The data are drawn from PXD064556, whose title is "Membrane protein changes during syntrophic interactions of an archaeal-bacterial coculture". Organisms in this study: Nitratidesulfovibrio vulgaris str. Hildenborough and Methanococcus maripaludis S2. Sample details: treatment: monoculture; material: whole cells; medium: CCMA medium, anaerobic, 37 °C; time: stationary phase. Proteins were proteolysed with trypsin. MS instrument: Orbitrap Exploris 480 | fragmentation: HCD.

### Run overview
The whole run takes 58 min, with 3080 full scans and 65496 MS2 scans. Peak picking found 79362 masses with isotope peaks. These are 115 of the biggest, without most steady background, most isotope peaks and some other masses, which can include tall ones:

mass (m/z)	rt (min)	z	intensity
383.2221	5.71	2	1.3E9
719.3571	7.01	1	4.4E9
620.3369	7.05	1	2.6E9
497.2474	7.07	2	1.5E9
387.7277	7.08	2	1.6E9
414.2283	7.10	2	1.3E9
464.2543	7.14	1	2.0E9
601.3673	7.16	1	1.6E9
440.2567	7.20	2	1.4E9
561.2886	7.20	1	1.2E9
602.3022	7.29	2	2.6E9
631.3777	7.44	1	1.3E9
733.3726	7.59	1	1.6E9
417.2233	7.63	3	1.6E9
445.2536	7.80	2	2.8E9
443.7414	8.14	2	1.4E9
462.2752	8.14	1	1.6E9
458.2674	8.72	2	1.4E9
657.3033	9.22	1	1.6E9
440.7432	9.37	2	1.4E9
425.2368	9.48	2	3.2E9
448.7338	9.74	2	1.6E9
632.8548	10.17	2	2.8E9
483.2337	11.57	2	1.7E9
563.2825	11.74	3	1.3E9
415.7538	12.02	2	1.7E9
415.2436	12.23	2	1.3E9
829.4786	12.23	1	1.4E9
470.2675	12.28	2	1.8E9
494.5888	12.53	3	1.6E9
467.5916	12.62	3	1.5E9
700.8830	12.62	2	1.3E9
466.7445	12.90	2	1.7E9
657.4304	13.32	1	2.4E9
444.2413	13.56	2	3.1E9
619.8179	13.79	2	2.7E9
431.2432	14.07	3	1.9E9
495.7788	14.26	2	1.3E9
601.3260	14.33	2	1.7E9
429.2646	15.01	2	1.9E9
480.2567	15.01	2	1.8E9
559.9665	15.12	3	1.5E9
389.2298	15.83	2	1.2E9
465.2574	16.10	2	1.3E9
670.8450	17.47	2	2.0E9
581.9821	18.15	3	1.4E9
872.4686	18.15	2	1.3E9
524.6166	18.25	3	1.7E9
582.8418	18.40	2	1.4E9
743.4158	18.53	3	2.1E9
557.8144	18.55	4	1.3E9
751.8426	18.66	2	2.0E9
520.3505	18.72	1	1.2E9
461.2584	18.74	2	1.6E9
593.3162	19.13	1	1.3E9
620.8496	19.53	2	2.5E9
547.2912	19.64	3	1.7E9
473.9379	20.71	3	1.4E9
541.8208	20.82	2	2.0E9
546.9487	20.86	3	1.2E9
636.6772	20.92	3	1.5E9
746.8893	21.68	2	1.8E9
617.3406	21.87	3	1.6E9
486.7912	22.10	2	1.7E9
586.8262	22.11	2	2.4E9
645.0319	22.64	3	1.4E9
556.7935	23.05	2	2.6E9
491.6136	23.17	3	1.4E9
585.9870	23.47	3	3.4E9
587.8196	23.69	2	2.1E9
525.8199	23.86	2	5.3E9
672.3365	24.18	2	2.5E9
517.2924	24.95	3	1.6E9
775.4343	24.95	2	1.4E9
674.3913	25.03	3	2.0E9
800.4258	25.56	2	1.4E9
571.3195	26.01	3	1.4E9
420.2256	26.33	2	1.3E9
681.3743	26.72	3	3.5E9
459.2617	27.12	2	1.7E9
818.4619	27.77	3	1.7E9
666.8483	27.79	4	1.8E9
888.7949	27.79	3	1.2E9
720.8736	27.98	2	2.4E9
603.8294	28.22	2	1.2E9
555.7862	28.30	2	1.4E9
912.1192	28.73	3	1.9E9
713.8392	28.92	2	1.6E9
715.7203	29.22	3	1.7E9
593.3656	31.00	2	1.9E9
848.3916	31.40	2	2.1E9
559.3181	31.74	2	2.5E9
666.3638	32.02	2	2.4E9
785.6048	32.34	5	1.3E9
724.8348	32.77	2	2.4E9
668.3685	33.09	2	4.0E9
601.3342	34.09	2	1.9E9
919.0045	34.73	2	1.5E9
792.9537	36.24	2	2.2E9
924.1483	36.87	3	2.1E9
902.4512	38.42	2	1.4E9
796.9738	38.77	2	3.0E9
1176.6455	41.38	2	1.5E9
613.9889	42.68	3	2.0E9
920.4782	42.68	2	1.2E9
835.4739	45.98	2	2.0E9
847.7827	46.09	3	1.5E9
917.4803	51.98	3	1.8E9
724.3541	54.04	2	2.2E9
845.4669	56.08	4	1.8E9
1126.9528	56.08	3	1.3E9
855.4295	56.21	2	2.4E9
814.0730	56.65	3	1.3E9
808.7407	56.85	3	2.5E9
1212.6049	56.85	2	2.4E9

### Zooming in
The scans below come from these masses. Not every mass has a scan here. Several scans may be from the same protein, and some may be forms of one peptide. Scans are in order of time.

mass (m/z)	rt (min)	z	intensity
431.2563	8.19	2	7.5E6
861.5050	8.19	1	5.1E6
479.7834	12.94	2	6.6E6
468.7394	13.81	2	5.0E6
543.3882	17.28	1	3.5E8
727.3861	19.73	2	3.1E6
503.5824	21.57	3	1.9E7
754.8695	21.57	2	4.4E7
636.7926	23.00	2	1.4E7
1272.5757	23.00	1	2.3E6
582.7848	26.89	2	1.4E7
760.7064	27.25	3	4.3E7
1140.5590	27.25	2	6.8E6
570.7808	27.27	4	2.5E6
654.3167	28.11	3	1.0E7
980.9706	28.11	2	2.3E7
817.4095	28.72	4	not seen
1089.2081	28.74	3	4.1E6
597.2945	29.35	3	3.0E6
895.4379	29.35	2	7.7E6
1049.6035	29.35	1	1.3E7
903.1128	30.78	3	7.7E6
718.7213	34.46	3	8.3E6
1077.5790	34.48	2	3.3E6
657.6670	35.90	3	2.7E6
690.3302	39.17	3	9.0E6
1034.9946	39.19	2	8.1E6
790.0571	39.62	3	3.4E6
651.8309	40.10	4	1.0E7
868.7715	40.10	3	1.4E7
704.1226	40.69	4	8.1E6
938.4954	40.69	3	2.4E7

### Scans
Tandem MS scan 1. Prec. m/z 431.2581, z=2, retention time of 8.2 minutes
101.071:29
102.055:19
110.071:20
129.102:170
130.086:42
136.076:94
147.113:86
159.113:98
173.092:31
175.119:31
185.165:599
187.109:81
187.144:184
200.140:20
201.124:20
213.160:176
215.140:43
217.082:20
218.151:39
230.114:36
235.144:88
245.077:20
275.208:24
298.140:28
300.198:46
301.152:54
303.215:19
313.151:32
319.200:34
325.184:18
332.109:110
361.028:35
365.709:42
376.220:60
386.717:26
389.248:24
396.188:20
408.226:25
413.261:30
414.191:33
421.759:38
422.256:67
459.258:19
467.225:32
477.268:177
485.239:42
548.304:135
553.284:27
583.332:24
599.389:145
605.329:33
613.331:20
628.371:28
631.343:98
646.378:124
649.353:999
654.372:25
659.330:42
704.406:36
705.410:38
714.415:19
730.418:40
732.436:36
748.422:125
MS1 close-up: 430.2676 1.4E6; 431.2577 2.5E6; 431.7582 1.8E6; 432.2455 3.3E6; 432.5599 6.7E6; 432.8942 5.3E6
Match: LVTATGTAK (0.99)
Fragment ions: 129.102: y(1)-H2O, 130.086: y(1)-NH3, 147.113: y(1), 173.092: TA internal, 185.165: a(2), 200.140: y(2)-H2O, 201.124: y(2)-NH3, 213.160: b(2), 218.151: y(2), 230.114: ATG internal, 319.200: y(3), 325.184: y(7) 2+, 365.709: y(8)-H2O 2+, 376.220: y(4), 459.258: y(5)-H2O, 477.268: y(5), 548.304: y(6), 631.343: y(7)-H2O, 649.353: y(7), 730.418: y(8)-H2O, 748.422: y(8)

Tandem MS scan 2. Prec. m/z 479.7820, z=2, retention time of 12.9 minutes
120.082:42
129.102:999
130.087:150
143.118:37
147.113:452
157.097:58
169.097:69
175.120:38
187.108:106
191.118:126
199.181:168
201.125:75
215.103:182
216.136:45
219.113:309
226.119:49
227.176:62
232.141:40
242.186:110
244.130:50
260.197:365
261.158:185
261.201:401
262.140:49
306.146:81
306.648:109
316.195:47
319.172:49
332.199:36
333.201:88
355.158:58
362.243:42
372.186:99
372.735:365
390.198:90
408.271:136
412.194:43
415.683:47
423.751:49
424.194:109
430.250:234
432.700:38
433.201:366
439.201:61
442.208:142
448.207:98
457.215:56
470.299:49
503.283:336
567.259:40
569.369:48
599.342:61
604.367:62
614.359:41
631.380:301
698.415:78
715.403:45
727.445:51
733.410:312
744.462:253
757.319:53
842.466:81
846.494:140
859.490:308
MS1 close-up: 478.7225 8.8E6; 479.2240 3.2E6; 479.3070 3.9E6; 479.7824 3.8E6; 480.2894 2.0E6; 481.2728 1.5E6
Match: VDLKIENK (0.99)
Fragment ions: 129.102: y(1)-H2O, 130.087: y(1)-NH3, 147.113: y(1), 187.108: a(2), 215.103: b(2), 244.130: y(2)-NH3, 261.158: y(2), 316.195: y(5) 2+, 372.186: y(3)-H2O, 372.735: y(6) 2+, 390.198: y(3), 430.250: y(7) 2+, 470.299: DLKI internal, 503.283: y(4), 569.369: b(5), 631.380: y(5), 698.415: b(6), 744.462: y(6), 842.466: y(7)-NH3, 859.490: y(7)

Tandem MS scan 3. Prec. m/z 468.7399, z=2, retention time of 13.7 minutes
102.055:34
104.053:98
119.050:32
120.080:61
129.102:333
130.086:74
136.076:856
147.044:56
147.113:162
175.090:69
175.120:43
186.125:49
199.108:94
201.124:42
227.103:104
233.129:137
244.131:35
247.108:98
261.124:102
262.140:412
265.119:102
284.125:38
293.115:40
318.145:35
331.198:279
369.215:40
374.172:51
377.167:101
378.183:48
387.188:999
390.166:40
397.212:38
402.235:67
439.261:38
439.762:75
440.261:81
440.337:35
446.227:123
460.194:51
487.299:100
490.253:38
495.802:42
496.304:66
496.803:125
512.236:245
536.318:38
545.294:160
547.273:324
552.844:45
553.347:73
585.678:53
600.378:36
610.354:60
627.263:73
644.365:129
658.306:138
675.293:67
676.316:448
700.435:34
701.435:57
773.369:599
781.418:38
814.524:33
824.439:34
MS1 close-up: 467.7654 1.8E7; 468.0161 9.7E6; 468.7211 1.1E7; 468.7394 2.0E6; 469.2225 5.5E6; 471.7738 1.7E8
Match: EYVVDPSK (0.90)
Fragment ions: 102.055: a(1), 129.102: y(1)-H2O, 130.086: y(1)-NH3, 136.076: immonium Y, 147.113: y(1), 265.119: a(2), 293.115: b(2), 331.198: y(3), 374.172: b(3)-H2O, 446.227: y(4), 545.294: y(5), 644.365: y(6)
Likely co-fragmented peptide: YPEGIDDK [z=2] - 261.124: b(2), 262.140: y(2), 377.167: y(3), 390.166: b(3), 490.253: y(4), 547.273: y(5), 676.316: y(6), 773.369: y(7)

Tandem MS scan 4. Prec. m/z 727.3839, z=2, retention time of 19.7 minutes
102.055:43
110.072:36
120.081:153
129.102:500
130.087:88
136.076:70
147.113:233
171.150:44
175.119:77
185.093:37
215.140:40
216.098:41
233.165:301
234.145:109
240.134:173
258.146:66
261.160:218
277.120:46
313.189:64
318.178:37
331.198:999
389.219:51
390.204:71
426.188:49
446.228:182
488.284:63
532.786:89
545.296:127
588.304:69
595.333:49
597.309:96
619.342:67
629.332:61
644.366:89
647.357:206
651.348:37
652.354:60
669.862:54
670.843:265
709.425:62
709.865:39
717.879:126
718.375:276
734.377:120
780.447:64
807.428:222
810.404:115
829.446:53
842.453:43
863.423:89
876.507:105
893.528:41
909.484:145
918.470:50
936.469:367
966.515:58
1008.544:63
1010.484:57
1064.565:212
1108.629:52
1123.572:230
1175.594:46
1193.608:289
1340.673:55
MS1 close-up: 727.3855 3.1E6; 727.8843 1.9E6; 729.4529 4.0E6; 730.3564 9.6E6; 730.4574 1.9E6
Against scan 3, the neutral mass is about 517.29 Da heavier. Recurring here: that scan's y(1), y(3), y(4), y(5) and y(6). Shifted by that mass: scan 3's b(2) to 810.404 (b(6) here).
Match: IFEKEYVVDPSK (0.75); LFEKEYVVDPSK (0.25)
Fragment ions for the leading candidate: 102.055: immonium E, 120.081: immonium F, 129.102: y(1)-H2O, 130.087: y(1)-NH3, 136.076: immonium Y, 147.113: y(1), 185.093: PS internal, 233.165: a(2), 234.145: y(2), 240.134: EK-H2O internal, 258.146: EK internal, 261.160: b(2), 277.120: FE internal, 313.189: y(3)-H2O, 331.198: y(3), 390.204: b(3), 446.228: y(4), 532.786: y(9) 2+, 545.296: y(5), 588.304: y(10)-H2O 2+, 597.309: y(10) 2+, 629.332: b(5)-H2O, 644.366: y(6), 670.843: y(11) 2+, 718.375: parent-H2O 2+, 807.428: y(7), 810.404: b(6), 936.469: y(8), 1008.544: b(8), 1064.565: y(9), 1123.572: b(9), 1175.594: y(10)-H2O, 1193.608: y(10), 1340.673: y(11)

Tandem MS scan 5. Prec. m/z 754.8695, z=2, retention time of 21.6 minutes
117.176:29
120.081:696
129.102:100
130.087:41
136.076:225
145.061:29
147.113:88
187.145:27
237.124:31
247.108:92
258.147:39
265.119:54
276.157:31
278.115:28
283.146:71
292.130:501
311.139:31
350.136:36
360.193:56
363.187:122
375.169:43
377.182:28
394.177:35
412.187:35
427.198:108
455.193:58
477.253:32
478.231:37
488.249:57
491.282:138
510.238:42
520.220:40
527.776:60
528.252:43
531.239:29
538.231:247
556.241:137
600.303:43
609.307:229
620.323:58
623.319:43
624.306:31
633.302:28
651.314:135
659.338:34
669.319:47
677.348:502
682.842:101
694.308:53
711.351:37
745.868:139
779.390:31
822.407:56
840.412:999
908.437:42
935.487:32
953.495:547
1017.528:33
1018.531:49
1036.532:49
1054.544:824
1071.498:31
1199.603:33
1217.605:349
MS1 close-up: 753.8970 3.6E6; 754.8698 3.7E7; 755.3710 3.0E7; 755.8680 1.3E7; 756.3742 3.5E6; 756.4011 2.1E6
Match: SGFYTIYGEKSEK (0.99)
Fragment ions: 120.081: immonium F, 129.102: y(1)-H2O, 130.087: y(1)-NH3, 136.076: immonium Y, 145.061: b(2), 147.113: y(1), 237.124: YT-CO internal, 247.108: YT-H2O internal, 258.147: y(2)-H2O, 265.119: YT internal, 276.157: y(2), 283.146: FY-CO internal, 292.130: b(3), 311.139: FY internal, 350.136: YGE internal, 363.187: y(3), 394.177: FYT-H2O internal, 412.187: FYT internal, 427.198: a(4), 455.193: b(4), 477.253: y(8) 2+, 478.231: YGEK internal, 491.282: y(4), 527.776: y(9) 2+, 538.231: b(5)-H2O, 556.241: b(5), 600.303: y(10)-H2O 2+, 609.307: y(10) 2+, 620.323: y(5), 651.314: b(6)-H2O, 659.338: y(6)-H2O, 669.319: b(6), 677.348: y(6), 682.842: y(11) 2+, 711.351: y(12) 2+, 745.868: parent-H2O 2+, 822.407: y(7)-H2O, 840.412: y(7), 935.487: y(8)-H2O, 953.495: y(8), 1036.532: y(9)-H2O, 1054.544: y(9), 1199.603: y(10)-H2O, 1217.605: y(10)

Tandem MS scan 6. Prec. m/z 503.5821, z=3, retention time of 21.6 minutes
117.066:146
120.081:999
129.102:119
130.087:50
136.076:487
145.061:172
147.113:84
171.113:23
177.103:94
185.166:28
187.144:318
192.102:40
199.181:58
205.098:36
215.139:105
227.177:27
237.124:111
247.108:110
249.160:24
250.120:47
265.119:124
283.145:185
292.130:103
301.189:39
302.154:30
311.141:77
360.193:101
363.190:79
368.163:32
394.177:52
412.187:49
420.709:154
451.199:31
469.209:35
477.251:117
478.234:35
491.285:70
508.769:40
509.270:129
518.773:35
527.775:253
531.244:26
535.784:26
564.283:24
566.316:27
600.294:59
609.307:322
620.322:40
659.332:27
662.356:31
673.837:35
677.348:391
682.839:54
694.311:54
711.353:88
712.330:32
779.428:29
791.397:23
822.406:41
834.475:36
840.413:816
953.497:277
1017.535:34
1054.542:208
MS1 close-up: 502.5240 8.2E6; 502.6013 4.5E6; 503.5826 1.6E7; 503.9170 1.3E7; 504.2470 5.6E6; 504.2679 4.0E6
Same neutral mass as scan 5, at another charge and at about the same time. The peaks in common include that scan's y(7), y(8), y(8) 2+, y(9), y(9) 2+, y(10) 2+, y(11) 2+ and y(12) 2+.
Match: SGFYTIYGEKSEK (0.99)
Fragment ions: 117.066: a(2), 120.081: immonium F, 129.102: y(1)-H2O, 130.087: y(1)-NH3, 136.076: immonium Y, 145.061: b(2), 147.113: y(1), 177.103: GF-CO internal, 187.144: TI-CO internal, 205.098: GF internal, 215.139: TI internal, 237.124: YT-CO internal, 247.108: YT-H2O internal, 265.119: YT internal, 283.145: FY-CO internal, 292.130: b(3), 302.154: y(5)-NH3 2+, 311.141: FY internal, 363.190: y(3), 368.163: GFY internal, 394.177: FYT-H2O internal, 412.187: FYT internal, 420.709: y(7) 2+, 469.209: GFYT internal, 477.251: y(8) 2+, 478.234: YGEK internal, 491.285: y(4), 518.773: y(9)-H2O 2+, 527.775: y(9) 2+, 609.307: y(10) 2+, 620.322: y(5), 659.332: y(6)-H2O, 673.837: y(11)-H2O 2+, 677.348: y(6), 682.839: y(11) 2+, 711.353: y(12) 2+, 822.406: y(7)-H2O, 840.413: y(7), 953.497: y(8), 1054.542: y(9)

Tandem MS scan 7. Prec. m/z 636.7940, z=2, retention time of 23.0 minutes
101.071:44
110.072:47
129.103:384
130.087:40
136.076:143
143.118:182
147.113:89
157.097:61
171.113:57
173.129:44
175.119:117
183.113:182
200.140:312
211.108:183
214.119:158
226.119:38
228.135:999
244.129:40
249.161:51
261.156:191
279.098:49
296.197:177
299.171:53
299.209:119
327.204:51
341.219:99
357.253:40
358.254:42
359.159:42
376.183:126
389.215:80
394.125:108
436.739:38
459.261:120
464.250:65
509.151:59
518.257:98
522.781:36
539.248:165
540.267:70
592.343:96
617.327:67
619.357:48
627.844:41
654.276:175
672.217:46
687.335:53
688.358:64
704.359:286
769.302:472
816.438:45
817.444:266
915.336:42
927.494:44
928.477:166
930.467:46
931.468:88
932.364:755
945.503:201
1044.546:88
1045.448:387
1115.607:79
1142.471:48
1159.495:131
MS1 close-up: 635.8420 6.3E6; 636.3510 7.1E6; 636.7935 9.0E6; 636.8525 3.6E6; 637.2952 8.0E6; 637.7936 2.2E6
Match: LNIYDDYDNK (0.99)
Fragment ions: 129.103: y(1)-H2O, 130.087: y(1)-NH3, 136.076: immonium Y, 147.113: y(1), 200.140: a(2), 211.108: b(2)-NH3, 228.135: b(2), 244.129: y(2)-NH3, 261.156: y(2), 279.098: YD internal, 341.219: b(3), 359.159: y(3)-NH3, 376.183: y(3), 394.125: YDD internal, 509.151: DDYD internal, 539.248: y(4), 654.276: y(5), 769.302: y(6), 915.336: y(7)-NH3, 932.364: y(7), 1045.448: y(8), 1142.471: y(9)-NH3, 1159.495: y(9)

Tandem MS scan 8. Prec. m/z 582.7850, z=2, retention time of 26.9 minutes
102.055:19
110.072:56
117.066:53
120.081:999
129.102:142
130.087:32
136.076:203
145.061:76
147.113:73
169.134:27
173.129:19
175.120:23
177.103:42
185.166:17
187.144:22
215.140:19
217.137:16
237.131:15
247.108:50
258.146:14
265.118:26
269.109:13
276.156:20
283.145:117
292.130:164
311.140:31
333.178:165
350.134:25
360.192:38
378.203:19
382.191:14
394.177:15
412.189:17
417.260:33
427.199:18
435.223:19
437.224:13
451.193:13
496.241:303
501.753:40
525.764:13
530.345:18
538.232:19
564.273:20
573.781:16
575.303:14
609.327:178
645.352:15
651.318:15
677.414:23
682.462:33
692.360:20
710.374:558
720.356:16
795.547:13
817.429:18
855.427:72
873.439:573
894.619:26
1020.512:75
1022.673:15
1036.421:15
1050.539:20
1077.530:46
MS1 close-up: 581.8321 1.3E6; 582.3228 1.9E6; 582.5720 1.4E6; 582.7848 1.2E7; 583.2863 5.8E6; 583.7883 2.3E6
Compared with scan 5, this peptide measures about 344.17 Da lighter. The peaks in common include that scan's b(2), b(3), y(1) and y(2). Shifted by that mass: scan 5's y(6) to 333.178 (y(3) here), y(7) to 496.241 (y(4) here), y(8) to 609.327 (y(5) here), y(9) to 710.374 (y(6) here), y(10) to 873.439 (y(7) here).
Match: SGFYTIYGEK (0.99)
Fragment ions: 102.055: immonium E, 117.066: a(2), 120.081: immonium F, 129.102: y(1)-H2O, 130.087: y(1)-NH3, 136.076: immonium Y, 145.061: b(2), 147.113: y(1), 187.144: TI-CO internal, 215.140: TI internal, 247.108: YT-H2O internal, 258.146: y(2)-H2O, 265.118: YT internal, 276.156: y(2), 283.145: FY-CO internal, 292.130: b(3), 311.140: FY internal, 333.178: y(3), 350.134: YGE internal, 360.192: YTI-H2O internal, 378.203: YTI internal, 394.177: FYT-H2O internal, 412.189: FYT internal, 435.223: TIYG internal, 437.224: y(7) 2+, 496.241: y(4), 501.753: y(8)-H2O 2+, 538.232: b(5)-H2O, 573.781: parent-H2O 2+, 609.327: y(5), 651.318: b(6)-H2O, 692.360: y(6)-H2O, 710.374: y(6), 855.427: y(7)-H2O, 873.439: y(7), 1020.512: y(8), 1077.530: y(9)

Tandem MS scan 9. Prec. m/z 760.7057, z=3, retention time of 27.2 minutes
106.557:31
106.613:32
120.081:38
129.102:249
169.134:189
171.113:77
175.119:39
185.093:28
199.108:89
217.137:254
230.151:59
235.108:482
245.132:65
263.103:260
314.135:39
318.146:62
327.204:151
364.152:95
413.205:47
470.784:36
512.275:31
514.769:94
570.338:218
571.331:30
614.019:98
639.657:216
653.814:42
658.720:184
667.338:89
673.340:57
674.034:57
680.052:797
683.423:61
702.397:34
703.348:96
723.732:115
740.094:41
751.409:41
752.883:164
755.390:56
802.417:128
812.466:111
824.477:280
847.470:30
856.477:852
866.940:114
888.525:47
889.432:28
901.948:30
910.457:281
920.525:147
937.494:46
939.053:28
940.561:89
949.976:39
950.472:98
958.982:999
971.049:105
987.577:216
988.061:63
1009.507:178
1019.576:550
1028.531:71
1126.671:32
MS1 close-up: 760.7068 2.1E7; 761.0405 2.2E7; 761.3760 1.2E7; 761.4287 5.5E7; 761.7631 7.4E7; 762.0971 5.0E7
Match: DFTPSEVVVYDKYENRYR (0.99)
Fragment ions: 120.081: immonium F, 175.119: y(1), 235.108: a(2), 263.103: b(2), 314.135: PSE internal, 364.152: b(3), 413.205: PSEV internal, 512.275: PSEVV internal, 514.769: y(7) 2+, 639.657: y(15) 3+, 653.814: y(9) 2+, 673.340: y(16) 3+, 703.348: y(10) 2+, 752.883: y(11) 2+, 802.417: y(12) 2+, 866.940: y(13) 2+, 901.948: y(14)-NH3 2+, 910.457: y(14) 2+, 949.976: y(15)-H2O 2+, 950.472: y(15)-NH3 2+, 958.982: y(15) 2+, 1009.507: y(16) 2+, 1028.531: y(7)
Likely co-fragmented peptide: LMPTKPLVM(ox)ESVKEIPQLGR [z=3] - 245.132: b(2), 570.338: y(5), 571.331: b(5), 683.423: y(6), 812.466: y(7), 940.561: y(8)

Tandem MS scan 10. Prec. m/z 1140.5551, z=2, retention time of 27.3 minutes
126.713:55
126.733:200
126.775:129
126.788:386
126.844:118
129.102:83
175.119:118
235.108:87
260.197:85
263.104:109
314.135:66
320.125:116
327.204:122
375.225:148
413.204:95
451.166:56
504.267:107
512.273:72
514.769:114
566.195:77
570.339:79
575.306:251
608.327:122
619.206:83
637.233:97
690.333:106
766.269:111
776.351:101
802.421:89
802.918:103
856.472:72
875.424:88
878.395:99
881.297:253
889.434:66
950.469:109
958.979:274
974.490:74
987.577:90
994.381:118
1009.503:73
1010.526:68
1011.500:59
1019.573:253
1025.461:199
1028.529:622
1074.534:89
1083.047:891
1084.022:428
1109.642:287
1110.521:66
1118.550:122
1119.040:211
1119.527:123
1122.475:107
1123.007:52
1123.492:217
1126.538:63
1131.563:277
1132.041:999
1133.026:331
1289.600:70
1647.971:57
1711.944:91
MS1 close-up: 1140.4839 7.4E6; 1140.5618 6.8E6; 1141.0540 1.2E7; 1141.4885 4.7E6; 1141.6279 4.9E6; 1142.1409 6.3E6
The same neutral mass as scan 9, at another charge and at about the same time. The peaks in common include scan 9's b(2), y(1), y(7), y(12) 2+, y(15) 2+ and y(16) 2+.
Match: DFTPSEVVVYDKYENRYR (0.99)
Fragment ions: 175.119: y(1), 235.108: a(2), 263.104: b(2), 314.135: PSE internal, 413.204: PSEV internal, 512.273: PSEVV internal, 608.327: y(4), 776.351: b(7), 802.421: y(12) 2+, 802.918: y(12) 2+ iso1, 875.424: b(8), 950.469: y(15)-NH3 2+, 958.979: y(15) 2+, 974.490: b(9), 1009.503: y(16) 2+, 1010.526: y(7)-H2O, 1011.500: y(7)-NH3, 1028.529: y(7), 1074.534: y(17)-NH3 2+, 1083.047: y(17) 2+, 1119.527: b(10)-H2O, 1126.538: y(8)-NH3, 1131.563: parent-H2O 2+, 1132.041: parent-NH3 2+, 1289.600: y(9)-NH3

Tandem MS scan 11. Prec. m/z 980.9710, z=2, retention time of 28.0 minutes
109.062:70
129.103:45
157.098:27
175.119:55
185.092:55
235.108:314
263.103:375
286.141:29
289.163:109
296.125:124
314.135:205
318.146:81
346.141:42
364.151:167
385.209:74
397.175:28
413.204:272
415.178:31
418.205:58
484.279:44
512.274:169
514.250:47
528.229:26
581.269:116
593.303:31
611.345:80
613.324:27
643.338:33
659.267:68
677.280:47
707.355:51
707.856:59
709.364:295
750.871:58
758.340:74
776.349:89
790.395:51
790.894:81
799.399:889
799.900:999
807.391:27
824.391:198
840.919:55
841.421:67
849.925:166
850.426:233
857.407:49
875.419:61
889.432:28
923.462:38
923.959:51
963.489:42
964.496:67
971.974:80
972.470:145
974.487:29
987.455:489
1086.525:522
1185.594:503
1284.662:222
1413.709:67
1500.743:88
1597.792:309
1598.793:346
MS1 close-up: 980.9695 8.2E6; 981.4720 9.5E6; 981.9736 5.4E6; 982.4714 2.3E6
Against scan 9, the neutral mass is about 319.17 Da lighter. The peaks in common include scan 9's b(2), b(3) and y(1). Shifted by that mass, divided by the ion's charge: that scan's y(7) to 709.364 (y(5) here), y(11) 2+ to 593.303 (y(9) 2+ here), y(13) 2+ to 707.355 (y(11) 2+ here), y(14) 2+ to 750.871 (y(12) 2+ here), y(15) 2+ to 799.399 (y(13) 2+ here).
Match: DFTPSEVVVYDKYENR (0.99)
Fragment ions: 157.098: PS-CO internal, 175.119: y(1), 185.092: PS internal, 235.108: a(2), 263.103: b(2), 286.141: TPS internal, 289.163: y(2), 296.125: PSE-H2O internal, 314.135: PSE internal, 346.141: b(3)-H2O, 364.151: b(3), 413.204: PSEV internal, 418.205: y(3), 512.274: PSEVV internal, 581.269: y(4), 593.303: y(9) 2+, 611.345: PSEVVV internal, 659.267: b(6)-H2O, 677.280: b(6), 707.355: y(11) 2+, 707.856: y(11) 2+ iso1, 709.364: y(5), 750.871: y(12) 2+, 758.340: b(7)-H2O, 776.349: b(7), 790.395: y(13)-H2O 2+, 790.894: y(13)-H2O 2+ iso1, 799.399: y(13) 2+, 799.900: y(13) 2+ iso1, 824.391: y(6), 840.919: y(14)-H2O 2+, 841.421: y(14)-H2O 2+ iso1, 849.925: y(14) 2+, 850.426: y(14) 2+ iso1, 857.407: b(8)-H2O, 875.419: b(8), 923.462: y(15) 2+, 923.959: y(15) 2+ iso1, 971.974: parent-H2O 2+, 972.470: parent-H2O 2+ iso1, 974.487: b(9), 987.455: y(7), 1086.525: y(8), 1185.594: y(9), 1284.662: y(10), 1413.709: y(11), 1500.743: y(12), 1597.792: y(13), 1598.793: y(13) iso1

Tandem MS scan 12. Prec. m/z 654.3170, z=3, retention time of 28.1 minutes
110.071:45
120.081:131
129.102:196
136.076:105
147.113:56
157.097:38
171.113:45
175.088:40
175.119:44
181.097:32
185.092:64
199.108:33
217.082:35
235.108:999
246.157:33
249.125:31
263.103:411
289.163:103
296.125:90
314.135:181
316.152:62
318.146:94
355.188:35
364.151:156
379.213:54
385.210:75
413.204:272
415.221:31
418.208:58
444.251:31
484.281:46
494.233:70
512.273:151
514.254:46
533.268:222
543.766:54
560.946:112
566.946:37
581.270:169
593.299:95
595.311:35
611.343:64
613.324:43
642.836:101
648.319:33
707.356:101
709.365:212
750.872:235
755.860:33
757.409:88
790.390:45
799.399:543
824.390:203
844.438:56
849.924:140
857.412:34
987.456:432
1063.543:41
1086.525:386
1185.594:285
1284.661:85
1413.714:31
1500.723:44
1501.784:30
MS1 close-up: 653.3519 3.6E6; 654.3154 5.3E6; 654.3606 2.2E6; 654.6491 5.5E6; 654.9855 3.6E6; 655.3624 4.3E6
The same neutral mass as scan 11, at another charge and at about the same time. Shared peaks include scan 11's y(9), y(9) 2+, y(10), y(11), y(11) 2+, y(12) 2+, y(13) 2+ and y(14) 2+.
Match: DFTPSEVVVYDKYENR (0.99)
Fragment ions: 120.081: immonium F, 136.076: immonium Y, 157.097: PS-CO internal, 171.113: TP-CO internal, 175.119: y(1), 181.097: TP-H2O internal, 185.092: PS internal, 199.108: TP internal, 217.082: SE internal, 235.108: a(2), 249.125: FT internal, 263.103: b(2), 289.163: y(2), 296.125: PSE-H2O internal, 314.135: PSE internal, 316.152: SEV internal, 355.188: y(5) 2+, 364.151: b(3), 413.204: PSEV internal, 415.221: SEVV internal, 418.208: y(3), 494.233: y(7) 2+, 512.273: PSEVV internal, 533.268: y(13) 3+, 543.766: y(8) 2+, 581.270: y(4), 593.299: y(9) 2+, 611.343: PSEVVV internal, 642.836: y(10) 2+, 648.319: parent-H2O 3+, 707.356: y(11) 2+, 709.365: y(5), 750.872: y(12) 2+, 790.390: y(13)-H2O 2+, 799.399: y(13) 2+, 824.390: y(6), 849.924: y(14) 2+, 857.412: b(8)-H2O, 987.456: y(7), 1086.525: y(8), 1185.594: y(9), 1284.661: y(10), 1413.714: y(11)

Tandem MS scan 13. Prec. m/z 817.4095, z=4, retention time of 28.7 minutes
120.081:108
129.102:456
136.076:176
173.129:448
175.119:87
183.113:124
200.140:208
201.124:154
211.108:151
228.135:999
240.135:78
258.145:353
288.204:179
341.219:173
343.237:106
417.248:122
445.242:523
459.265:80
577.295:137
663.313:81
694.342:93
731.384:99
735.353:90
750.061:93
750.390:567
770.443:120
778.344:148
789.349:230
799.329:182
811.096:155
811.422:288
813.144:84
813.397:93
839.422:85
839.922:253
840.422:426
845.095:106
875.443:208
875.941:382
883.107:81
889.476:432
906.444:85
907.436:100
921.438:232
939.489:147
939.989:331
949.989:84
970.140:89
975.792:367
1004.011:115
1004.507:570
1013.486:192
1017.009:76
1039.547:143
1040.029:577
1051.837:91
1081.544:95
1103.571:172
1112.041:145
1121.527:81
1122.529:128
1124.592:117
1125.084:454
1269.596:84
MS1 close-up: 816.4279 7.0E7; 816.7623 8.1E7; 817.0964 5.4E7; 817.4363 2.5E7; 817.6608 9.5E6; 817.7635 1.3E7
Match: LTIYDEYDNKIFEKEYVVDPSKAGTNSK (0.90)
Fragment ions: 120.081: immonium F, 129.102: y(1)-H2O, 136.076: immonium Y, 445.242: y(9) 2+, 577.295: y(6), 735.353: b(6), 813.144: parent-NH3 4+, 813.397: parent-NH3 4+ iso1, 889.476: y(9), 949.989: y(17) 2+, 1004.507: y(10), 1051.837: y(27) 3+, 1103.571: y(11)
Likely co-fragmented peptide: SIGLAEKAPIAQFSQKDMDELR [z=3] - 175.119: y(1), 201.124: b(2), 258.145: b(3), 288.204: y(2), 417.248: y(3), 663.313: y(5), 770.443: b(8), 778.344: y(6), 1121.527: y(9)

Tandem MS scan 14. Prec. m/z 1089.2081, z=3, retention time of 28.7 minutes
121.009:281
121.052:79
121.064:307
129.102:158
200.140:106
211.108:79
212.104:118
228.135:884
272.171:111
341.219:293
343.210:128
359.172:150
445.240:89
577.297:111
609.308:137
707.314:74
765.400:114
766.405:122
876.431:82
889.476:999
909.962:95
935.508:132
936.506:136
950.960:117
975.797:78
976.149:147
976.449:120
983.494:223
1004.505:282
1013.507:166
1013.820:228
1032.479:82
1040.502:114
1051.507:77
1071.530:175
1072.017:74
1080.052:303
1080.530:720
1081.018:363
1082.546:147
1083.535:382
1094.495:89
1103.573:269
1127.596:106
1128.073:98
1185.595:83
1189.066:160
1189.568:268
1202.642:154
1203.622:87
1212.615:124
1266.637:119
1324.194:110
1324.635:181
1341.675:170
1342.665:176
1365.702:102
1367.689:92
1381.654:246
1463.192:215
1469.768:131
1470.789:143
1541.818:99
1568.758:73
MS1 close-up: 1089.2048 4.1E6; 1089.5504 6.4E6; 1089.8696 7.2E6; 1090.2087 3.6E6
Match: LNIYDDYDNKIFEKEYVVDPSKAGTNSK (0.90)
Fragment ions: 129.102: y(1)-H2O, 200.140: a(2), 211.108: b(2)-NH3, 228.135: b(2), 341.219: b(3), 445.240: y(9) 2+, 577.297: y(6), 889.476: y(9), 950.960: b(15) 2+, 975.797: y(25) 3+, 1004.505: y(10), 1032.479: b(16) 2+, 1051.507: y(27) 3+, 1083.535: parent-NH3 3+, 1103.573: y(11), 1127.596: y(20) 2+, 1189.066: b(19) 2+, 1189.568: b(19) 2+ iso1, 1202.642: y(12), 1266.637: y(22) 2+, 1365.702: y(13), 1381.654: y(24) 2+, 1463.192: y(25) 2+

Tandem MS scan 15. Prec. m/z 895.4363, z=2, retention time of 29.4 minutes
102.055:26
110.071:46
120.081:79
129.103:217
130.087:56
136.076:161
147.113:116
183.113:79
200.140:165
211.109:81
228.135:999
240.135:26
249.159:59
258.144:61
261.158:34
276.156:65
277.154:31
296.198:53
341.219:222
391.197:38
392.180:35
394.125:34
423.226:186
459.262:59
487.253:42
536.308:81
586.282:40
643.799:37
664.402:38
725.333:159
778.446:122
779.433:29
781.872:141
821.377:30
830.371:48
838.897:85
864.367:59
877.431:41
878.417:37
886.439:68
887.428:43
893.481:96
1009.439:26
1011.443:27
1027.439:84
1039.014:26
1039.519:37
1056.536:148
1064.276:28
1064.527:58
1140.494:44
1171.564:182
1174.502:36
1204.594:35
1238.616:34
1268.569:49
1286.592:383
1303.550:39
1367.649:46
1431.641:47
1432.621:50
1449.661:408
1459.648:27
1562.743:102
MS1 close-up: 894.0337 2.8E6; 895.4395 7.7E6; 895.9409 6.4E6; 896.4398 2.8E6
Compared with scan 7, the neutral mass is about 517.28 Da heavier. Recurring here: scan 7's b(2), b(3) and y(1). Moved by the same mass: that scan's y(2) to 778.446 (y(6) here), y(3) to 893.481 (y(7) here), y(4) to 1056.536 (y(8) here), y(5) to 1171.564 (y(9) here), y(6) to 1286.592 (y(10) here).
Match: LNIYDDYDNKIFEK (0.99)
Fragment ions: 102.055: immonium E, 120.081: immonium F, 129.103: y(1)-H2O, 130.087: y(1)-NH3, 136.076: immonium Y, 147.113: y(1), 200.140: a(2), 211.109: b(2)-NH3, 228.135: b(2), 249.159: IY-CO internal, 258.144: y(2)-H2O, 261.158: IF internal, 276.156: y(2), 277.154: IY internal, 341.219: b(3), 391.197: NIY internal, 392.180: IYD internal, 394.125: YDD internal, 423.226: y(3), 487.253: b(4)-NH3, 536.308: y(4), 586.282: y(9) 2+, 643.799: y(10) 2+, 664.402: y(5), 725.333: y(11) 2+, 778.446: y(6), 781.872: y(12) 2+, 838.897: y(13) 2+, 886.439: parent-H2O 2+, 893.481: y(7), 1039.519: y(8)-NH3, 1056.536: y(8), 1171.564: y(9), 1268.569: y(10)-H2O, 1286.592: y(10), 1367.649: b(11), 1431.641: y(11)-H2O, 1432.621: y(11)-NH3, 1449.661: y(11), 1562.743: y(12)

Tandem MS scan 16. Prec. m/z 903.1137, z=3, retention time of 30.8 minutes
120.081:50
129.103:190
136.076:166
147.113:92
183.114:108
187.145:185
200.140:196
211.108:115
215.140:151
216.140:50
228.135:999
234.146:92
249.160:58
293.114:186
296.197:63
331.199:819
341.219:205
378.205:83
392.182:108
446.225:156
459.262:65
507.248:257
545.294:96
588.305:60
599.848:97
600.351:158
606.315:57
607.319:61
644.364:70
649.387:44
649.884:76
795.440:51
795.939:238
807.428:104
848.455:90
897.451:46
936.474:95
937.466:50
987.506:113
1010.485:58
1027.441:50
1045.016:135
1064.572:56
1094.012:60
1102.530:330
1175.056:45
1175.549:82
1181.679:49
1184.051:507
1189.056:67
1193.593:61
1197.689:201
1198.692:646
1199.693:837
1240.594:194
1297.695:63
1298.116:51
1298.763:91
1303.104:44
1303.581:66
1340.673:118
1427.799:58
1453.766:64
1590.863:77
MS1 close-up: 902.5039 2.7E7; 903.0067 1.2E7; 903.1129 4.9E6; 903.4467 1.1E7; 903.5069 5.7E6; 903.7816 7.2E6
Against scan 14, the neutral mass is about 558.28 Da lighter. Recurring here: that scan's b(2), b(3) and b(19) 2+. Shifted by that mass: that scan's y(9) to 331.199 (y(3) here), y(10) to 446.225 (y(4) here), y(11) to 545.294 (y(5) here), y(12) to 644.364 (y(6) here), y(13) to 807.428 (y(7) here).
Match: LNIYDDYDNKIFEKEYVVDPSK (0.99)
Fragment ions: 120.081: immonium F, 129.103: y(1)-H2O, 136.076: immonium Y, 147.113: y(1), 200.140: a(2), 211.108: b(2)-NH3, 228.135: b(2), 234.146: y(2), 293.114: EY internal, 331.199: y(3), 341.219: b(3), 392.182: IYD internal, 446.225: y(4), 545.294: y(5), 588.305: y(10)-H2O 2+, 644.364: y(6), 807.428: y(7), 848.455: y(14) 2+, 897.451: parent-NH3 3+, 936.474: y(8), 987.506: y(16) 2+, 1045.016: y(17) 2+, 1064.572: y(9), 1094.012: y(18)-NH3 2+, 1102.530: y(18) 2+, 1175.056: y(19)-H2O 2+, 1175.549: y(19)-NH3 2+, 1184.051: y(19) 2+, 1189.056: b(19) 2+, 1193.593: y(10), 1240.594: y(20) 2+, 1340.673: y(11), 1453.766: y(12)
Likely co-fragmented peptide: TIYEVPLNLEKEGLGK [z=2] - 215.140: b(2), 378.205: b(3), 507.248: b(4), 606.315: b(5), 1197.689: y(11)

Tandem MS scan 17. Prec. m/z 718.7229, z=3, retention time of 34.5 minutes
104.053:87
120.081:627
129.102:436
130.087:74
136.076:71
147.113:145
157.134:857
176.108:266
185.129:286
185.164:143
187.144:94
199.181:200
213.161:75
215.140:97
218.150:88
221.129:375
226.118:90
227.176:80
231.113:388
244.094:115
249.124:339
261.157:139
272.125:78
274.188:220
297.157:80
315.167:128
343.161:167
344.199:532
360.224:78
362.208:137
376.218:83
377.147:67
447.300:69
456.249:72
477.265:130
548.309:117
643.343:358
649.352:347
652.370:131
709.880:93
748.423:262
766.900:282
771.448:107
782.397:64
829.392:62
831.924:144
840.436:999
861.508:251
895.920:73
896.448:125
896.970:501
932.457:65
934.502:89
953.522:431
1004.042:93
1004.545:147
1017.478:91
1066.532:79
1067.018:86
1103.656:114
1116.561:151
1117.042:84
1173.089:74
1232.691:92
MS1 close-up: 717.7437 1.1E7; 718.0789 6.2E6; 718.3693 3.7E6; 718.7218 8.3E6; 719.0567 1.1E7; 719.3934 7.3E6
Compared with scan 1, the neutral mass is about 1292.65 Da heavier. Shared peaks include scan 1's y(1), y(2), y(4), y(5), y(6), y(7) and y(8).
Match: FTLIFNDAENKLVTATGTAK (0.99)
Fragment ions: 120.081: immonium F, 129.102: y(1)-H2O, 130.087: y(1)-NH3, 147.113: y(1), 185.164: LV-CO internal, 187.144: TL-CO internal, 199.181: LI-CO internal, 213.161: LV internal, 215.140: TL internal, 218.150: y(2), 221.129: a(2), 227.176: LI internal, 231.113: b(2)-H2O, 244.094: EN internal, 249.124: b(2), 344.199: b(3)-H2O, 362.208: b(3), 376.218: y(4), 377.147: FND internal, 477.265: y(5), 548.309: y(6), 649.352: y(7), 652.370: y(13) 2+, 709.880: y(14) 2+, 748.423: y(8), 766.900: y(15) 2+, 831.924: y(16)-NH3 2+, 840.436: y(16) 2+, 861.508: y(9), 896.970: y(17) 2+, 953.522: y(18) 2+, 1004.042: y(19) 2+, 1004.545: y(19) 2+ iso1, 1103.656: y(11), 1232.691: y(12)

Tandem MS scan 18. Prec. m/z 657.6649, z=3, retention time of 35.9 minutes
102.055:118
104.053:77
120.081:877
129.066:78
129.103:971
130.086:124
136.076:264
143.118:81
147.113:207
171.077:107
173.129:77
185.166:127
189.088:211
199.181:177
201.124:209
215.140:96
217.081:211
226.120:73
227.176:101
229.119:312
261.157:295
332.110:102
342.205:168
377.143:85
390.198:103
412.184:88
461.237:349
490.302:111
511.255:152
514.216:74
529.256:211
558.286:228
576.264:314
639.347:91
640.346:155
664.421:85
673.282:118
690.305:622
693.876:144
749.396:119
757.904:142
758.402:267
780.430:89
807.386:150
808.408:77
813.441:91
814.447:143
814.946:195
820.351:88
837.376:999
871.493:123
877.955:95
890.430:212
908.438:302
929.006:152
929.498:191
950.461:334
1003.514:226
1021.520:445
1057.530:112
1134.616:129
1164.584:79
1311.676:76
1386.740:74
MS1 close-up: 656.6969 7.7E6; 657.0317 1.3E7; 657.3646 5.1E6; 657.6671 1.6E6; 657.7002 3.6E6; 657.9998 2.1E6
Match: TDDSLKFTLIFNDAENK (0.99)
Fragment ions: 102.055: immonium E, 120.081: immonium F, 129.103: y(1)-H2O, 130.086: y(1)-NH3, 147.113: y(1), 173.129: SL-CO internal, 189.088: a(2), 199.181: LI-CO internal, 201.124: SL internal, 215.140: TL internal, 217.081: b(2), 227.176: LI internal, 261.157: y(2), 332.110: b(3), 377.143: FND internal, 390.198: y(3), 461.237: y(4), 490.302: LKFT internal, 511.255: b(9) 2+, 514.216: b(5)-H2O, 576.264: y(5), 673.282: y(6)-NH3, 690.305: y(6), 807.386: b(7), 820.351: y(7)-NH3, 837.376: y(7), 877.955: y(15) 2+, 890.430: b(8)-H2O, 908.438: b(8), 950.461: y(8), 1003.514: b(9)-H2O, 1021.520: b(9), 1134.616: b(10), 1164.584: y(10), 1311.676: y(11)

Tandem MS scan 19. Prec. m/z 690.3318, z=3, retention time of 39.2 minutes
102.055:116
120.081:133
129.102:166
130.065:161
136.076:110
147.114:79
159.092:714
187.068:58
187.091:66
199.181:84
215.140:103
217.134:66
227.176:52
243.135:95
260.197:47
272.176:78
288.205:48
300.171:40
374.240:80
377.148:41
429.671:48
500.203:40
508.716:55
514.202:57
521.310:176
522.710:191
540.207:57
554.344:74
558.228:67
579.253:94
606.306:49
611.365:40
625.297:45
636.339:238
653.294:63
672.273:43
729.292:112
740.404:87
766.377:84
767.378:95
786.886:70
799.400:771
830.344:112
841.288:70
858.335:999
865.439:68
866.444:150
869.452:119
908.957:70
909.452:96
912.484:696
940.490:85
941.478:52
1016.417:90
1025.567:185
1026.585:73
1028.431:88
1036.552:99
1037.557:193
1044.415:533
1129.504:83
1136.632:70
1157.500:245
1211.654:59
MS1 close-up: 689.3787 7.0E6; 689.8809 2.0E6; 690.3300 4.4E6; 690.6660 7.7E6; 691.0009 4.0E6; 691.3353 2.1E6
Match: NGRDDNGEWLIYDFNLK (0.99)
Fragment ions: 102.055: immonium E, 120.081: immonium F, 129.102: y(1)-H2O, 136.076: immonium Y, 147.114: y(1), 159.092: immonium W, 199.181: LI-CO internal, 227.176: LI internal, 260.197: y(2), 272.176: WL-CO internal, 300.171: WL internal, 374.240: y(3), 377.148: DFN internal, 429.671: b(8) 2+, 514.202: b(9)-NH3 2+, 521.310: y(4), 522.710: b(9) 2+, 540.207: YDFN internal, 558.228: b(5), 579.253: b(10) 2+, 636.339: y(5), 672.273: b(6), 729.292: b(7), 799.400: y(6), 830.344: a(8), 858.335: b(8), 912.484: y(7), 1016.417: a(9), 1025.567: y(8), 1044.415: b(9), 1129.504: a(10), 1157.500: b(10), 1211.654: y(9)
Likely co-fragmented peptide: NRGLIGEEAPFSYDQFLEKAMNVK [z=4] - 554.344: b(5), 611.365: b(6), 740.404: b(7), 869.452: b(8), 940.490: b(9)

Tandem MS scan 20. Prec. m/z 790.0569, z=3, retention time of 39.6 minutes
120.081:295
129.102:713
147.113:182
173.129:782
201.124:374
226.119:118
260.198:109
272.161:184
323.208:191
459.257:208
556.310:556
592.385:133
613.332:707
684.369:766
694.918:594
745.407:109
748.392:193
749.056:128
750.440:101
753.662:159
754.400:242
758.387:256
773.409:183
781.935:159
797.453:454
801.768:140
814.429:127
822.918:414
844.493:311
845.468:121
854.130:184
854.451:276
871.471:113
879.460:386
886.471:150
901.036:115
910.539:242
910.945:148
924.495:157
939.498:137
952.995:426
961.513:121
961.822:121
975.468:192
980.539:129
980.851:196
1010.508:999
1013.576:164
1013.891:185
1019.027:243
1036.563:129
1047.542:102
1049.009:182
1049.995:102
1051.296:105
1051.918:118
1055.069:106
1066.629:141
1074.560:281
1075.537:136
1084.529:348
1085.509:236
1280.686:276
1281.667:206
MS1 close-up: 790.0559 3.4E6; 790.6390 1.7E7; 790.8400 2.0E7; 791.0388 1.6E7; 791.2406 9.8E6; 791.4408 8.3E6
Match: no confident match

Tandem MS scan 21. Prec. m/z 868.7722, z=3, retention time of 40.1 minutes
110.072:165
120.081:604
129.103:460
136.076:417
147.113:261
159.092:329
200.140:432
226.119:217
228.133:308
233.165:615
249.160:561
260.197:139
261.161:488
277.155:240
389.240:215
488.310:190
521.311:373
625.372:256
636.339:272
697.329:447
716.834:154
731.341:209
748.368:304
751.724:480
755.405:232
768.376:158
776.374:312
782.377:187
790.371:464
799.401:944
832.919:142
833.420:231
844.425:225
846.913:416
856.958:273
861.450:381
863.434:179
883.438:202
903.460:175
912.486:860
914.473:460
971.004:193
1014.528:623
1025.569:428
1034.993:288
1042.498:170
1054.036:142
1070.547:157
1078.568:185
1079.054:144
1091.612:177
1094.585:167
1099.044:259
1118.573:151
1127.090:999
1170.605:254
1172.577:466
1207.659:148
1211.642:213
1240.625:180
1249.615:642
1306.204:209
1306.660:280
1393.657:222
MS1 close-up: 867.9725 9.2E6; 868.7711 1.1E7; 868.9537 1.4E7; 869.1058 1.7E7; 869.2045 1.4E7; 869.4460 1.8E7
Compared with scan 19, this peptide measures about 535.32 Da heavier. Recurring here: scan 19's y(1), y(2), y(4), y(5), y(6), y(7), y(8) and y(9). Shifted by that mass, divided by the ion's charge: scan 19's b(8) to 1393.657 (b(12) here), b(8) 2+ to 697.329 (b(12) 2+ here), b(9) 2+ to 790.371 (b(13) 2+ here), b(10) 2+ to 846.913 (b(14) 2+ here).
Match: LFFKNGRDDNGEWLIYDFNLK (0.99)
Fragment ions: 120.081: immonium F, 129.103: y(1)-H2O, 136.076: immonium Y, 147.113: y(1), 159.092: immonium W, 200.140: NL-CO internal, 228.133: NL internal, 233.165: a(2), 260.197: y(2), 261.161: b(2), 521.311: y(4), 636.339: y(5), 697.329: b(12) 2+, 782.377: y(6)-NH3, 790.371: b(13) 2+, 799.401: y(6), 846.913: b(14) 2+, 903.460: b(15) 2+, 912.486: y(7), 1025.569: y(8), 1034.993: y(17) 2+, 1042.498: b(17) 2+, 1099.044: y(18) 2+, 1172.577: y(19) 2+, 1211.642: y(9), 1393.657: b(12)
Likely co-fragmented peptide: LYNSGVNILGTSPQSIDLAEDRDQFIHVLEK [z=4] - 277.155: b(2), 389.240: y(3), 488.310: y(4), 625.372: y(5), 748.368: b(7), 861.450: b(8)

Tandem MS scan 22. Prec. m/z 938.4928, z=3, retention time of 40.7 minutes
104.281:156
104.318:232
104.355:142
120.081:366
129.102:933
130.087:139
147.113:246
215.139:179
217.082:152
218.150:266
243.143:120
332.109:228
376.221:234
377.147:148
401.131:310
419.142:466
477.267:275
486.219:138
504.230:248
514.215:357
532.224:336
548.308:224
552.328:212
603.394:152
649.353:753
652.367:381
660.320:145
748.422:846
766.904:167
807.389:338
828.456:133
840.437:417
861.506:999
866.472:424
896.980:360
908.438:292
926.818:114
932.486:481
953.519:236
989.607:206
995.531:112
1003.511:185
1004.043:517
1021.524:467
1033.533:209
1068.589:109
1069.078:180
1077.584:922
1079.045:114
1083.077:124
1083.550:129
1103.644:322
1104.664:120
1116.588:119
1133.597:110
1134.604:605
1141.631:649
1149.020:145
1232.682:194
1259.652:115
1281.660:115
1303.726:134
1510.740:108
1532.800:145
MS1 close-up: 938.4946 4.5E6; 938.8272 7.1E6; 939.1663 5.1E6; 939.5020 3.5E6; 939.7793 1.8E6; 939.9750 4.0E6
Against scan 17, this peptide measures about 659.31 Da heavier. The peaks in common include that scan's y(11), y(12), y(13) 2+, y(15) 2+, y(16) 2+, y(17) 2+, y(18) 2+ and y(19) 2+. Shifted by that mass: that scan's b(2) to 908.438 (b(8) here), b(3) to 1021.524 (b(9) here).
Match: TDDSLKFTLIFNDAENKLVTATGTAK (0.99)
Fragment ions: 120.081: immonium F, 129.102: y(1)-H2O, 130.087: y(1)-NH3, 147.113: y(1), 215.139: TL internal, 217.082: b(2), 218.150: y(2), 243.143: NK internal, 332.109: b(3), 376.221: y(4), 377.147: FND internal, 401.131: b(4)-H2O, 419.142: b(4), 477.267: y(5), 504.230: a(5), 514.215: b(5)-H2O, 532.224: b(5), 548.308: y(6), 552.328: y(11) 2+, 649.353: y(7), 652.367: y(13) 2+, 660.320: b(6), 748.422: y(8), 766.904: y(15) 2+, 807.389: b(7), 840.437: y(16) 2+, 861.506: y(9), 866.472: y(24) 3+, 896.980: y(17) 2+, 908.438: b(8), 932.486: parent-H2O 3+, 953.519: y(18) 2+, 989.607: y(10), 995.531: y(19)-NH3 2+, 1003.511: b(9)-H2O, 1004.043: y(19) 2+, 1021.524: b(9), 1033.533: b(18) 2+, 1068.589: y(20)-H2O 2+, 1069.078: y(20)-NH3 2+, 1077.584: y(20) 2+, 1083.077: b(19) 2+, 1103.644: y(11), 1116.588: b(10)-H2O, 1133.597: b(20) 2+, 1134.604: b(10), 1141.631: y(21) 2+, 1232.682: y(12), 1281.660: b(11), 1303.726: y(13), 1510.740: b(13), 1532.800: y(15)

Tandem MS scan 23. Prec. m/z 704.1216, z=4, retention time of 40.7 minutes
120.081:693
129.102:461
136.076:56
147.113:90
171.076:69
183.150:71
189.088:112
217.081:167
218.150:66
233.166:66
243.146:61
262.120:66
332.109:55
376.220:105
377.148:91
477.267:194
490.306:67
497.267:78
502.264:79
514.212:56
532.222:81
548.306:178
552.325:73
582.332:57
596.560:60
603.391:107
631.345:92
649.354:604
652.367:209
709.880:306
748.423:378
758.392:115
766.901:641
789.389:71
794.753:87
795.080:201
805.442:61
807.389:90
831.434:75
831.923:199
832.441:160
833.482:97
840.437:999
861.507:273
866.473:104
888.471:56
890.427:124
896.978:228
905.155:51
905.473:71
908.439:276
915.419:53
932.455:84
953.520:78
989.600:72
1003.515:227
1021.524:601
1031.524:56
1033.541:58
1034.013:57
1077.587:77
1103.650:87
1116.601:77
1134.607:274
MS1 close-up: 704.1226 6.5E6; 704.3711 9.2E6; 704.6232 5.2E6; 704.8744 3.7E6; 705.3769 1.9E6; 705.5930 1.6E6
Same neutral mass as scan 22, at another charge and at about the same time. Recurring here: scan 22's y(11) 2+, y(13) 2+, y(15) 2+, y(16) 2+, y(17) 2+, y(18) 2+, y(20) 2+ and y(24) 3+.
Match: TDDSLKFTLIFNDAENKLVTATGTAK (0.99)
Fragment ions: 120.081: immonium F, 129.102: y(1)-H2O, 147.113: y(1), 189.088: a(2), 217.081: b(2), 218.150: y(2), 243.146: NK internal, 262.120: FN internal, 332.109: b(3), 376.220: y(4), 377.148: FND internal, 477.267: y(5), 490.306: LKFT internal, 502.264: b(9)-H2O 2+, 514.212: b(5)-H2O, 532.222: b(5), 548.306: y(6), 552.325: y(11) 2+, 631.345: y(7)-H2O, 649.354: y(7), 652.367: y(13) 2+, 709.880: y(14) 2+, 748.423: y(8), 758.392: y(15)-NH3 2+, 766.901: y(15) 2+, 807.389: b(7), 831.434: y(16)-H2O 2+, 831.923: y(16)-NH3 2+, 840.437: y(16) 2+, 861.507: y(9), 866.473: y(24) 3+, 888.471: y(17)-NH3 2+, 890.427: b(8)-H2O, 896.978: y(17) 2+, 908.439: b(8), 953.520: y(18) 2+, 989.600: y(10), 1003.515: b(9)-H2O, 1021.524: b(9), 1077.587: y(20) 2+, 1103.650: y(11), 1116.601: b(10)-H2O, 1134.607: b(10)

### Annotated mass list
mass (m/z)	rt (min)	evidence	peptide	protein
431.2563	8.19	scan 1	LVTATGTAK	Conserved hypothetical archaeal protein (Q6M0C7)
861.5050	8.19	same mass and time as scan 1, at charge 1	LVTATGTAK	Conserved hypothetical archaeal protein (Q6M0C7)
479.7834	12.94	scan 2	VDLKIENK	Conserved hypothetical archaeal protein (Q6M0C7)
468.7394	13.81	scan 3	EYVVDPSK	Conserved hypothetical archaeal protein (Q6M0C7)
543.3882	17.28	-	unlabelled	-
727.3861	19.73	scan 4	IFEKEYVVDPSK (I or L uncertain)	Conserved hypothetical archaeal protein (Q6M0C7)
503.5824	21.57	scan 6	SGFYTIYGEKSEK	Conserved hypothetical archaeal protein (Q6M0C7)
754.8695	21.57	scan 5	SGFYTIYGEKSEK	Conserved hypothetical archaeal protein (Q6M0C7)
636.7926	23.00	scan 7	LNIYDDYDNK	Conserved hypothetical archaeal protein (Q6M0C7)
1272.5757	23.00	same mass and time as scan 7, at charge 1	LNIYDDYDNK	Conserved hypothetical archaeal protein (Q6M0C7)
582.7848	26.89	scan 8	SGFYTIYGEK	Conserved hypothetical archaeal protein (Q6M0C7)
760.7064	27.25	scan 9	DFTPSEVVVYDKYENRYR	Conserved hypothetical archaeal protein (Q6M0C7)
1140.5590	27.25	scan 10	DFTPSEVVVYDKYENRYR	Conserved hypothetical archaeal protein (Q6M0C7)
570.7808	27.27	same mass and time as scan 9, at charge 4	DFTPSEVVVYDKYENRYR	Conserved hypothetical archaeal protein (Q6M0C7)
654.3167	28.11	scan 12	DFTPSEVVVYDKYENR	Conserved hypothetical archaeal protein (Q6M0C7)
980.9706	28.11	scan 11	DFTPSEVVVYDKYENR	Conserved hypothetical archaeal protein (Q6M0C7)
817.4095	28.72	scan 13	LTIYDEYDNKIFEKEYVVDPSKAGTNSK	a variant or close relative of Conserved hypothetical archaeal protein (Q6M0C7)
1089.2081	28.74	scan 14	LNIYDDYDNKIFEKEYVVDPSKAGTNSK	Conserved hypothetical archaeal protein (Q6M0C7)
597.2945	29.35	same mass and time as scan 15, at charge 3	LNIYDDYDNKIFEK	Conserved hypothetical archaeal protein (Q6M0C7)
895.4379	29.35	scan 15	LNIYDDYDNKIFEK	Conserved hypothetical archaeal protein (Q6M0C7)
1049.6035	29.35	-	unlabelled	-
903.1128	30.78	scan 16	LNIYDDYDNKIFEKEYVVDPSK	Conserved hypothetical archaeal protein (Q6M0C7)
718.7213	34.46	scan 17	FTLIFNDAENKLVTATGTAK	Conserved hypothetical archaeal protein (Q6M0C7)
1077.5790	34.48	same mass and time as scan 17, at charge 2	FTLIFNDAENKLVTATGTAK	Conserved hypothetical archaeal protein (Q6M0C7)
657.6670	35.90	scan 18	TDDSLKFTLIFNDAENK	Conserved hypothetical archaeal protein (Q6M0C7)
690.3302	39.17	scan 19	NGRDDNGEWLIYDFNLK	Conserved hypothetical archaeal protein (Q6M0C7)
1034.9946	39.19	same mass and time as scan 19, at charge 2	NGRDDNGEWLIYDFNLK	Conserved hypothetical archaeal protein (Q6M0C7)
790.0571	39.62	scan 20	unlabelled	-
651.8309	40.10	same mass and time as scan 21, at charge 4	LFFKNGRDDNGEWLIYDFNLK	Conserved hypothetical archaeal protein (Q6M0C7)
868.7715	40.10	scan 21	LFFKNGRDDNGEWLIYDFNLK	Conserved hypothetical archaeal protein (Q6M0C7)
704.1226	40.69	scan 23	TDDSLKFTLIFNDAENKLVTATGTAK	Conserved hypothetical archaeal protein (Q6M0C7)
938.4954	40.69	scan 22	TDDSLKFTLIFNDAENKLVTATGTAK	Conserved hypothetical archaeal protein (Q6M0C7)

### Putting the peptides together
- Scans 1, 2, 3, 4, 5, 6, 7, 8, 9, 10, 11, 12, 13, 14, 15, 16, 17, 18, 19, 21, 22 and 23: 18 peptides of Conserved hypothetical archaeal protein (MMP0344, Q6M0C7) or of its close relatives.